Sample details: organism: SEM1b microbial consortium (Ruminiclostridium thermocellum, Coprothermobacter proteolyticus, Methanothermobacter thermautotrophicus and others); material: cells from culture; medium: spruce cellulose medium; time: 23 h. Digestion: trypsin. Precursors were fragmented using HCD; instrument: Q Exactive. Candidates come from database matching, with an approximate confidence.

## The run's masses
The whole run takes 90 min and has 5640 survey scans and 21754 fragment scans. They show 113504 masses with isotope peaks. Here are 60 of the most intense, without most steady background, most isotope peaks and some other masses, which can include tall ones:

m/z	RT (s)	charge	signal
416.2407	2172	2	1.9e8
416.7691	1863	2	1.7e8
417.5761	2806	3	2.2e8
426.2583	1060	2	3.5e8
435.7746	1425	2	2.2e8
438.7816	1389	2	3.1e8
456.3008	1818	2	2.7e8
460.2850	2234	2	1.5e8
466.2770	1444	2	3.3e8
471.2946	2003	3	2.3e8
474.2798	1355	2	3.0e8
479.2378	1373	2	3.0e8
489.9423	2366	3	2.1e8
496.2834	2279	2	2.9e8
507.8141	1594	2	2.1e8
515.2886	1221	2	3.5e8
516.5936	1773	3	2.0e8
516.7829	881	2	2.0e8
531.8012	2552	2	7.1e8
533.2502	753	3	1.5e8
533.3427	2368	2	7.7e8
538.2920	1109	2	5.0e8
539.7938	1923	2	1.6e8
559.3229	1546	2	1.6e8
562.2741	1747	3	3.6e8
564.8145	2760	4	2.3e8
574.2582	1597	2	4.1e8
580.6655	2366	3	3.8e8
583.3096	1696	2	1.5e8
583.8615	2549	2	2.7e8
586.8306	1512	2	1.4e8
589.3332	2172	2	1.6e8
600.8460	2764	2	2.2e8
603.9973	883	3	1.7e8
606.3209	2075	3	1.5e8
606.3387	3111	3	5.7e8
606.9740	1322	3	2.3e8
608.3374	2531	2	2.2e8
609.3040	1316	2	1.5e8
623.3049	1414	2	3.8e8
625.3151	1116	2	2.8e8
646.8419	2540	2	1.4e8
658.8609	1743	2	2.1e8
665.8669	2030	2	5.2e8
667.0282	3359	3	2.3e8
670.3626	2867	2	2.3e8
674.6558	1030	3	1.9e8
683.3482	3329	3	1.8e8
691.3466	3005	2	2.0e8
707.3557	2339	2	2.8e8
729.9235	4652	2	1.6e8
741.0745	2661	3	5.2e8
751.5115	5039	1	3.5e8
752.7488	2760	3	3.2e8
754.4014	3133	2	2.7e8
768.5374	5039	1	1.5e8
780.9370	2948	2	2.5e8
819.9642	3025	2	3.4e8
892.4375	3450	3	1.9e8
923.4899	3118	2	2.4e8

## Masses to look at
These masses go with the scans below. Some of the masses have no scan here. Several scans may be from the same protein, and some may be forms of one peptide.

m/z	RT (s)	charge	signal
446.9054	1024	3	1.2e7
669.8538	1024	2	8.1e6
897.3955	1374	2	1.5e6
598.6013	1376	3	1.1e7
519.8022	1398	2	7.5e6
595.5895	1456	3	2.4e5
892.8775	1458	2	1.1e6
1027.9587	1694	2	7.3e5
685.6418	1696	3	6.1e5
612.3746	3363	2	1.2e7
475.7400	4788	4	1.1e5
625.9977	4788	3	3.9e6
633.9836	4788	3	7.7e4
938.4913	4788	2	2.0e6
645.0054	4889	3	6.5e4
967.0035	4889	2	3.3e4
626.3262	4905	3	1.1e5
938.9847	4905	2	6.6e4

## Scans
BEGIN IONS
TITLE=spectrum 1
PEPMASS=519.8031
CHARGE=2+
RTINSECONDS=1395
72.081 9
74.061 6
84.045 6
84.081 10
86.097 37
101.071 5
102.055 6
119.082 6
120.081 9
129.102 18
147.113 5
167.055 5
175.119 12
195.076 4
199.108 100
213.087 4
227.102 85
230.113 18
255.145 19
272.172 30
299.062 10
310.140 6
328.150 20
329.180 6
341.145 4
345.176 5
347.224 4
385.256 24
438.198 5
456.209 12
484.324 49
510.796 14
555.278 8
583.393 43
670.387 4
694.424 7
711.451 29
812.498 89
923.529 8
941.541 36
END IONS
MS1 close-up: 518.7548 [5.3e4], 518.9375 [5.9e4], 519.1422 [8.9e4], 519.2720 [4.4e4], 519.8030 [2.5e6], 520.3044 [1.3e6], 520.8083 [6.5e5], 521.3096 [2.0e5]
First choice: PETQVVLPR [fairly confident, 95%]
Identified fragments:
- 72.081: imm(V)
- 74.061: imm(T)
- 84.045: imm(E-18)
- 86.097: imm(L/I)
- 101.071: imm(Q)
- 102.055: imm(E)
- 175.119: y1
- 199.108: a2
- 227.102: b2
- 230.113: internal-TQ
- 255.145: y2-17
- 272.172: y2
- 310.140: b3-18
- 328.150: b3
- 329.180: internal-TQV
- 385.256: y3
- 438.198: b4-18
- 456.209: b4
- 484.324: y4
- 510.796: precursor-18^2+
- 555.278: b5
- 583.393: y5
- 694.424: y6-17
- 711.451: y6
- 812.498: y7
- 923.529: y8-18
- 941.541: y8

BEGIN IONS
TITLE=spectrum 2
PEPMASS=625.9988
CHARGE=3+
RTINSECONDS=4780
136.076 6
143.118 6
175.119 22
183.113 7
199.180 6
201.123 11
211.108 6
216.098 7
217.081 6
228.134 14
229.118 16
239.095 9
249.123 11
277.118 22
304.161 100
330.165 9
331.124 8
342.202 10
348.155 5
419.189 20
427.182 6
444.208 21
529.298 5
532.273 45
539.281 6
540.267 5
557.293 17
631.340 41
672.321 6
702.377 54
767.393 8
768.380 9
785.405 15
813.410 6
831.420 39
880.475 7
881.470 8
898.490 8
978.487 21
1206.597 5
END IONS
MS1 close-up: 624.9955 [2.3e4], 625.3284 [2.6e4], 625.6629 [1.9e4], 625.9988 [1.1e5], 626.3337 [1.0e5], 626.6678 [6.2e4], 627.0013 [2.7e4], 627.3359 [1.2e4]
First choice: LNTDIIDIFEAVIDER [confident, 99%]
Identified fragments:
- 175.119: y1
- 201.123: internal-DI-28
- 211.108: b2-17
- 216.098: internal-NT
- 217.081: internal-TD
- 228.134: b2
- 229.118: internal-DI
- 249.123: internal-FE-28
- 277.118: internal-FE
- 304.161: y2
- 330.165: internal-TDI
- 331.124: internal-NTD
- 342.202: internal-DII
- 348.155: internal-FEA
- 419.189: y3
- 427.182: b4-17
- 444.208: b4
- 529.298: a5
- 532.273: y4
- 539.281: b5-18
- 540.267: b5-17
- 557.293: b5
- 631.340: y5
- 702.377: y6
- 767.393: b7-18
- 768.380: b7-17
- 785.405: b7
- 813.410: y7-18
- 831.420: y7
- 880.475: b8-18
- 898.490: b8
- 978.487: y8
- 1206.597: y10

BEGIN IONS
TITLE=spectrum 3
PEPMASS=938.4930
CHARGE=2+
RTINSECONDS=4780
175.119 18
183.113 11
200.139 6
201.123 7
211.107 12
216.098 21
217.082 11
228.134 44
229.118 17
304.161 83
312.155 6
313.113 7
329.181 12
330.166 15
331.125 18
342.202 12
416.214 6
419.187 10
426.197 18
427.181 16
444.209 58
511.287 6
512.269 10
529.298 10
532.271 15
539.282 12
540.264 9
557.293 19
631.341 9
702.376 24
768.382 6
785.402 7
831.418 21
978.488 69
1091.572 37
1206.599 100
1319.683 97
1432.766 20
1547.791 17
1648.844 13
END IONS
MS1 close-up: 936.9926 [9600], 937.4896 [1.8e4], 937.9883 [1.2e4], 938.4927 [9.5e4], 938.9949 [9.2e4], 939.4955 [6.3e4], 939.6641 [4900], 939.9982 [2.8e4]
Same neutral mass as scan 2, in a different charge state and at about the same time. Recurring here: that scan's y2, y3, y4, y5, y6, y7, y8 and y10.
First choice: LNTDIIDIFEAVIDER [confident, 98%]
Identified fragments:
- 175.119: y1
- 200.139: a2
- 201.123: internal-DI-28
- 211.107: b2-17
- 216.098: internal-NT
- 217.082: internal-TD
- 228.134: b2
- 229.118: internal-DI
- 304.161: y2
- 312.155: b3-17
- 313.113: internal-NTD-18
- 329.181: b3
- 330.166: internal-TDI
- 331.125: internal-NTD
- 342.202: internal-DII
- 416.214: a4
- 419.187: y3
- 426.197: b4-18
- 427.181: b4-17
- 444.209: b4
- 529.298: a5
- 532.271: y4
- 539.282: b5-18
- 540.264: b5-17
- 557.293: b5
- 631.341: y5
- 702.376: y6
- 768.382: b7-17
- 785.402: b7
- 831.418: y7
- 978.488: y8
- 1091.572: y9
- 1206.599: y10
- 1319.683: y11
- 1432.766: y12
- 1547.791: y13
- 1648.844: y14

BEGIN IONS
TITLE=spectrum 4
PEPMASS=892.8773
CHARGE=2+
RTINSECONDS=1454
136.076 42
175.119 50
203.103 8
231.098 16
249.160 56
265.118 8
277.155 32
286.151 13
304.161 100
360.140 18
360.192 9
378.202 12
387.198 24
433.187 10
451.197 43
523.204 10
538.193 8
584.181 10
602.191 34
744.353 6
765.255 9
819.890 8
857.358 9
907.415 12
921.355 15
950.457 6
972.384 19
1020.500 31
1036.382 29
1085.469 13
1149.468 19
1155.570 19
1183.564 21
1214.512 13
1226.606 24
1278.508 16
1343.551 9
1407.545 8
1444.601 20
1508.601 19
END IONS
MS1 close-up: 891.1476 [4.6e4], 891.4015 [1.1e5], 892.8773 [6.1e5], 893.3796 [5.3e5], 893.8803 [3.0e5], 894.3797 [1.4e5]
First choice: IYTEEIDRYC[+47.9847]M[+15.9949]ER [fairly confident, 90%]
Identified fragments:
- 136.076: imm(Y)
- 175.119: y1
- 203.103: internal-TE-28
- 231.098: internal-TE
- 249.160: a2
- 265.118: internal-YT
- 277.155: b2
- 286.151: y2-18
- 304.161: y2
- 360.140: internal-TEE
- 360.192: b3-18
- 378.202: b3
- 387.198: y3-64
- 433.187: y3-18
- 451.197: y3
- 523.204: internal-YTEE
- 538.193: y4-64
- 584.181: y4-18
- 602.191: y4
- 765.255: y5
- 857.358: y6-64
- 921.355: y6
- 972.384: y7-64
- 1020.500: b8
- 1036.382: y7
- 1085.469: y8-64
- 1149.468: y8
- 1155.570: a9
- 1183.564: b9
- 1214.512: y9-64
- 1278.508: y9
- 1343.551: y10-64
- 1407.545: y10
- 1444.601: y11-64
- 1508.601: y11

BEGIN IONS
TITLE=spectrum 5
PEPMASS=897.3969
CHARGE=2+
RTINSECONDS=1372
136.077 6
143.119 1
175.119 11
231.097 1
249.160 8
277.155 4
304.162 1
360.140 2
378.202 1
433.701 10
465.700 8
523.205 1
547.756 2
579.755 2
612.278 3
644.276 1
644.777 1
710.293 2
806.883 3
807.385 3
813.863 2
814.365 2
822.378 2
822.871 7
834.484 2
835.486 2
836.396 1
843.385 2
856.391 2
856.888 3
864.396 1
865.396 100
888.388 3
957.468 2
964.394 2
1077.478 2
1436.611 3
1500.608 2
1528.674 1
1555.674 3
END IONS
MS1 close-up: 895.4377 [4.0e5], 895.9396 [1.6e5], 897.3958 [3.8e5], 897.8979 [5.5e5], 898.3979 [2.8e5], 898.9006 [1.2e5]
Relative to scan 4, this peptide measures about 9.04 Da heavier. Recurring here: scan 4's b2, b3, y1 and y2.
First choice: IYTEEIDRYC[+57.0215]M[+15.9949]ER [confident, 99%]
Identified fragments:
- 136.077: imm(Y)
- 175.119: y1
- 249.160: a2
- 277.155: b2
- 304.162: y2
- 360.140: internal-TEE
- 378.202: b3
- 433.701: y6-64^2+
- 465.700: y6^2+
- 523.205: internal-YTEE
- 547.756: y8-64^2+
- 579.755: y8^2+
- 612.278: y9-64^2+
- 644.276: y9^2+
- 644.777: y9^2+ 13C
- 710.293: y5-64
- 864.396: b7
- 865.396: precursor-64^2+
- 888.388: precursor-18^2+
- 1500.608: y11-17
- 1555.674: b12-64

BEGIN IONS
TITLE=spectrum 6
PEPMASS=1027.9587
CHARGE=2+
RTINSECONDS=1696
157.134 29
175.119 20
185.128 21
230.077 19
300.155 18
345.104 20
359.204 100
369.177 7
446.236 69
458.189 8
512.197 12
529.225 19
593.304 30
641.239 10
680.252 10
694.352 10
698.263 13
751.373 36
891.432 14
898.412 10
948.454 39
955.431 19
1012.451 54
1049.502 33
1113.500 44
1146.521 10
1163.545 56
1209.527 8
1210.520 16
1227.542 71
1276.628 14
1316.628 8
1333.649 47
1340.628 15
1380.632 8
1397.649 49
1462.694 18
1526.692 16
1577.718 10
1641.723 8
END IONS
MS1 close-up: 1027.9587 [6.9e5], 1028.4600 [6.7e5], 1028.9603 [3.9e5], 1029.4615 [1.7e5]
First choice: ALDNDQ[+0.9840]GLNTGGM[+15.9949]GTFSPSR [confident, 99%]
Identified fragments:
- 157.134: a2
- 175.119: y1
- 185.128: b2
- 230.077: internal-DN
- 300.155: b3
- 345.104: internal-DND
- 359.204: y3
- 446.236: y4
- 458.189: internal-LDND
- 512.197: b5-17
- 529.225: b5
- 593.304: y5
- 641.239: b6-17
- 694.352: y6
- 698.263: b7-17
- 751.373: y7
- 891.432: y9-64
- 898.412: y8
- 948.454: y10-64
- 955.431: y9
- 1012.451: y10
- 1049.502: y11-64
- 1113.500: y11
- 1163.545: y12-64
- 1209.527: y12-18
- 1210.520: y12-17
- 1227.542: y12
- 1276.628: y13-64
- 1333.649: y14-64
- 1340.628: y13
- 1380.632: y14-17
- 1397.649: y14
- 1462.694: y15-64
- 1526.692: y15
- 1577.718: y16-64
- 1641.723: y16

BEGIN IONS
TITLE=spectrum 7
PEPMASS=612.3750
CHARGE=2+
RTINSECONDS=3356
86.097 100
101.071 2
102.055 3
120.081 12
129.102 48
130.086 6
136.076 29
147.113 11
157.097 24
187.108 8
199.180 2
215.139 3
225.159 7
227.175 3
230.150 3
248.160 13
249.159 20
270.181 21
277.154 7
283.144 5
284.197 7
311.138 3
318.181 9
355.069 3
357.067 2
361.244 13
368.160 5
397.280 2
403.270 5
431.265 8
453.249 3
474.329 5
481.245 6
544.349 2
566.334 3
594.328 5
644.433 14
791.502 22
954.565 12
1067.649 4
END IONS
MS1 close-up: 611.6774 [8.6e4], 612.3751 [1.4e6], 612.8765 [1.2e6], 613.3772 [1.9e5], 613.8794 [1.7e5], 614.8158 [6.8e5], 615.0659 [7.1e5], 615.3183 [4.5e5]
First choice: GVLYFGLIITK [confident, 99%]
Identified fragments:
- 86.097: imm(L/I)
- 120.081: imm(F)
- 129.102: a2
- 130.086: y1-17
- 136.076: imm(Y)
- 147.113: y1
- 157.097: b2
- 199.180: internal-LI-28
- 215.139: internal-IT
- 227.175: internal-LI
- 230.150: y2-18
- 248.160: y2
- 249.159: internal-LY-28
- 270.181: b3
- 277.154: internal-LY
- 283.144: internal-YF-28
- 284.197: internal-GLI
- 311.138: internal-YF
- 318.181: internal-FGL
- 361.244: y3
- 368.160: internal-YFG
- 397.280: internal-GLII
- 431.265: internal-FGLI
- 474.329: y4
- 481.245: internal-LYFG
- 644.433: y6
- 791.502: y7
- 954.565: y8
- 1067.649: y9

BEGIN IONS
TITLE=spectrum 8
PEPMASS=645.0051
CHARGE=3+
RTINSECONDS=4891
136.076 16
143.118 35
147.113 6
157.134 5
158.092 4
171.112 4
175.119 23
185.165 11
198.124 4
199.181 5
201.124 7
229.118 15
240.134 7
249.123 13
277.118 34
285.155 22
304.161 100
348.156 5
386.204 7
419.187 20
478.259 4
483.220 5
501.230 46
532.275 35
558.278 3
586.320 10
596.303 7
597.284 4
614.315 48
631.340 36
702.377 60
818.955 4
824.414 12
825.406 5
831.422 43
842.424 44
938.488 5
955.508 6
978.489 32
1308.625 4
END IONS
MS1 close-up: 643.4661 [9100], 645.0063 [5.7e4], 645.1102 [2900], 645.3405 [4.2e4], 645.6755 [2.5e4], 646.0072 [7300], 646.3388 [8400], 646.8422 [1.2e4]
Against scan 2, this peptide measures about 57.02 Da heavier. The peaks in common include scan 2's y1, y2, y3, y4, y5, y6, y7 and y8. Shifted by that mass: that scan's b2 to 285.155, b4 to 501.230, b5 to 614.315, b7 to 842.424, b8 to 955.508.
First choice: [+57.0215]-LNTDIIDIFEAVIDER [fairly confident, 85%]
Identified fragments:
- 143.118: a1
- 158.092: y1-17
- 171.112: b1
- 175.119: y1
- 201.124: internal-DI-28
- 229.118: internal-DI
- 249.123: internal-FE-28
- 277.118: internal-FE
- 285.155: b2
- 304.161: y2
- 348.156: internal-FEA
- 386.204: b3
- 419.187: y3
- 483.220: b4-18
- 501.230: b4
- 532.275: y4
- 586.320: a5
- 596.303: b5-18
- 597.284: b5-17
- 614.315: b5
- 631.340: y5
- 702.377: y6
- 824.414: b7-18
- 825.406: b7-17
- 831.422: y7
- 842.424: b7
- 938.488: b8-17
- 955.508: b8
- 978.489: y8

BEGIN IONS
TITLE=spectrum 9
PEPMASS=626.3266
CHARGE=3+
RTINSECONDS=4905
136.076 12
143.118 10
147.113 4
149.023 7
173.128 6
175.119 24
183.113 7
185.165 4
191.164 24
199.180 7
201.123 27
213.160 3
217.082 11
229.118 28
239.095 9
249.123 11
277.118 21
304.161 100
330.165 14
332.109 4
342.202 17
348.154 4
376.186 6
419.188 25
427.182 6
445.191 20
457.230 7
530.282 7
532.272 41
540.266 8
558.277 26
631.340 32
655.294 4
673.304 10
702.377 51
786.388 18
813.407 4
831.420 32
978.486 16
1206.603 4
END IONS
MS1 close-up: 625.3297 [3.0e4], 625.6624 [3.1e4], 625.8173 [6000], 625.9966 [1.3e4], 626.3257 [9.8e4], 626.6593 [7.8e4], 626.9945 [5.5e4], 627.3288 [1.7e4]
Relative to scan 2, this peptide measures about 0.98 Da heavier. The peaks in common include scan 2's y2, y3, y4, y5, y6, y7, y8 and y10. Shifted by that mass: scan 2's b2 to 229.118, b4 to 445.191, b5 to 558.277, b7 to 786.388.
First choice: LN[+0.9840]TDIIDIFEAVIDER [confident, 98%]
Identified fragments:
- 175.119: y1
- 185.165: internal-VI-28
- 201.123: a2
- 213.160: internal-VI
- 217.082: internal-N[+0.9840]T
- 229.118: b2
- 249.123: internal-FE-28
- 277.118: internal-FE
- 304.161: y2
- 330.165: b3
- 332.109: internal-N[+0.9840]TD
- 342.202: internal-DII
- 348.154: internal-FEA
- 376.186: internal-DIF
- 419.188: y3
- 427.182: b4-18
- 445.191: b4
- 457.230: internal-DIID
- 530.282: a5
- 532.272: y4
- 540.266: b5-18
- 558.277: b5
- 631.340: y5
- 702.377: y6
- 786.388: b7
- 813.407: y7-18
- 831.420: y7
- 978.486: y8
- 1206.603: y10

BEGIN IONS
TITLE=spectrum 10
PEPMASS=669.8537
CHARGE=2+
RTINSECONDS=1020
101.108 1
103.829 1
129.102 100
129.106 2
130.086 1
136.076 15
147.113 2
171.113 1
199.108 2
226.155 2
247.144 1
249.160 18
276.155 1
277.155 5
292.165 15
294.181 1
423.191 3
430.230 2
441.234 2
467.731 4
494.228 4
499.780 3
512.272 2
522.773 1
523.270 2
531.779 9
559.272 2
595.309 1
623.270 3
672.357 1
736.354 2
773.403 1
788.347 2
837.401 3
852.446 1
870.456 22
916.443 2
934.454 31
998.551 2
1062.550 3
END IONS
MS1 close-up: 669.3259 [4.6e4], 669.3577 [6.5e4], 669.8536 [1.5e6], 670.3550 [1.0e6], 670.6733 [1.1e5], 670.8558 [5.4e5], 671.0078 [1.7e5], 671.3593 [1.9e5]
First choice: IYKPTIEAM[+15.9949]EK [confident, 99%]
Identified fragments:
- 101.108: imm(K)
- 129.102: y1-18
- 130.086: y1-17
- 136.076: imm(Y)
- 147.113: y1
- 249.160: a2
- 276.155: y2
- 277.155: b2
- 423.191: y3
- 430.230: y4-64
- 441.234: internal-PTIE
- 467.731: y8^2+
- 494.228: y4
- 499.780: y9-64^2+
- 512.272: internal-PTIEA
- 522.773: y9-18^2+
- 523.270: b9-18^2+
- 531.779: y9^2+
- 559.272: y5-64
- 623.270: y5
- 672.357: y6-64
- 736.354: y6
- 773.403: y7-64
- 837.401: y7
- 870.456: y8-64
- 916.443: y8-18
- 934.454: y8
- 998.551: y9-64
- 1062.550: y9

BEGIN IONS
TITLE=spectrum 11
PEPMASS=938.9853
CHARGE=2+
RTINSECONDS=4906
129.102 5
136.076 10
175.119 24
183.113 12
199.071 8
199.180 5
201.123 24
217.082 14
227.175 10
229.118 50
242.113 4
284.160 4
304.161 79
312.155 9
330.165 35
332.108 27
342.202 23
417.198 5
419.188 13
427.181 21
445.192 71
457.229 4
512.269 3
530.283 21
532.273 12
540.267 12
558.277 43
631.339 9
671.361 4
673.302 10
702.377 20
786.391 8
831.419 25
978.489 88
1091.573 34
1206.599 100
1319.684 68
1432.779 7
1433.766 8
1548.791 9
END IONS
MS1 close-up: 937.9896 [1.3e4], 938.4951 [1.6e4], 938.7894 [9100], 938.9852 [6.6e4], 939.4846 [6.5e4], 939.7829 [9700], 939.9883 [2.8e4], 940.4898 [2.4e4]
Same neutral mass as scan 9, at another charge and at about the same time. Recurring here: scan 9's y2, y3, y4, y5, y6, y7, y8 and y10.
First choice: LN[+0.9840]TDIIDIFEAVIDER [confident, 98%]
Identified fragments:
- 175.119: y1
- 199.071: internal-N[+0.9840]T-18
- 199.180: internal-II-28
- 201.123: a2
- 217.082: internal-N[+0.9840]T
- 227.175: internal-II
- 229.118: b2
- 304.161: y2
- 312.155: b3-18
- 330.165: b3
- 332.108: internal-N[+0.9840]TD
- 342.202: internal-DII
- 417.198: a4
- 419.188: y3
- 427.181: b4-18
- 445.192: b4
- 457.229: internal-DIID
- 530.283: a5
- 532.273: y4
- 540.267: b5-18
- 558.277: b5
- 631.339: y5
- 671.361: b6
- 702.377: y6
- 786.391: b7
- 831.419: y7
- 978.489: y8
- 1091.573: y9
- 1206.599: y10
- 1319.684: y11
- 1432.779: y12

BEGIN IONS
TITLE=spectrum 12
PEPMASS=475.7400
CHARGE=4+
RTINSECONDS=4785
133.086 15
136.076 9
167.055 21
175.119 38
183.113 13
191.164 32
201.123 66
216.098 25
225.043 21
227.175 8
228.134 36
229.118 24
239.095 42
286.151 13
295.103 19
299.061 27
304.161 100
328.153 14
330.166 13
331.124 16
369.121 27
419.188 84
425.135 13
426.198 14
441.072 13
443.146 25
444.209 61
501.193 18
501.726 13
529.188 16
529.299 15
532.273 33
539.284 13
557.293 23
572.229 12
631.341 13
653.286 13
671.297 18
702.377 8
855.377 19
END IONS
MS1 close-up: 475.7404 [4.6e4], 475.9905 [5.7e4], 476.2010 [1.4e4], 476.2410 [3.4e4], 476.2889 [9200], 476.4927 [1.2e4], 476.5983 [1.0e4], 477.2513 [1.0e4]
Against scan 2, this peptide measures about 23.96 Da heavier. The peaks in common include that scan's b2, b4, b5, y1 and y2. Moved by the same mass: scan 2's y3 to 443.146, y7 to 855.377.
First choice: LNTDIIDIFEAVIDER with an aluminium ion in place of three protons (+23.958 Da) (unlocalised) [fairly confident, 90%]
Identified fragments:
- 175.119: y1
- 201.123: internal-DI-28
- 216.098: internal-NT
- 227.175: internal-II
- 228.134: b2
- 229.118: internal-DI
- 286.151: y2-18
- 304.161: y2
- 328.153: y5^2+
- 330.166: internal-TDI
- 331.124: internal-NTD
- 419.188: y7-18^2+
- 425.135: y3-18
- 426.198: b4-18
- 443.146: y3
- 444.209: b4
- 501.726: y8^2+
- 529.299: a5
- 539.284: b5-18
- 557.293: b5
- 855.377: y7

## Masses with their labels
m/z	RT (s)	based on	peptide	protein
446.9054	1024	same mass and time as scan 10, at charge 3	IYKPTIEAM[+15.9949]EK	purD
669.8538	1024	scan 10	IYKPTIEAM[+15.9949]EK	purD
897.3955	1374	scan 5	IYTEEIDRYC[+57.0215]M[+15.9949]ER	purD
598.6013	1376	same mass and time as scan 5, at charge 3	IYTEEIDRYC[+57.0215]M[+15.9949]ER	purD
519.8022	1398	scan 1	PETQVVLPR	purD
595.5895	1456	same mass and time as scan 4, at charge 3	IYTEEIDRYC[+47.9847]M[+15.9949]ER	purD
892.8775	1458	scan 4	IYTEEIDRYC[+47.9847]M[+15.9949]ER	purD
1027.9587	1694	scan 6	ALDNDQ[+0.9840]GLNTGGM[+15.9949]GTFSPSR	purD
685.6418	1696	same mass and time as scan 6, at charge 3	ALDNDQ[+0.9840]GLNTGGM[+15.9949]GTFSPSR	purD
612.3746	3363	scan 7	GVLYFGLIITK	purD
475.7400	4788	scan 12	LNTDIIDIFEAVIDER, carrying an aluminium ion in place of three protons (+23.958 Da) at an undetermined site	purD
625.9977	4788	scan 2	LNTDIIDIFEAVIDER	purD
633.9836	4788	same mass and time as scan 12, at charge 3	LNTDIIDIFEAVIDER with an aluminium ion in place of three protons (+23.958 Da) (unlocalised)	purD
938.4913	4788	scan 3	LNTDIIDIFEAVIDER	purD
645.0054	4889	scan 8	[+57.0215]-LNTDIIDIFEAVIDER	purD
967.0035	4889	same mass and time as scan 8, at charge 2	[+57.0215]-LNTDIIDIFEAVIDER	purD
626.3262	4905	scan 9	LN[+0.9840]TDIIDIFEAVIDER	purD
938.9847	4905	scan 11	LN[+0.9840]TDIIDIFEAVIDER	purD

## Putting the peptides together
- Scans 1, 2, 3, 4, 5, 6, 7, 8, 9, 10, 11 and 12: 6 peptides of Phosphoribosylamine--glycine ligase (purD, A3DEU8, Acetivibrio thermocellus). These scans cover residues 216-259, 266-276 and 291-315 of its 419 residues.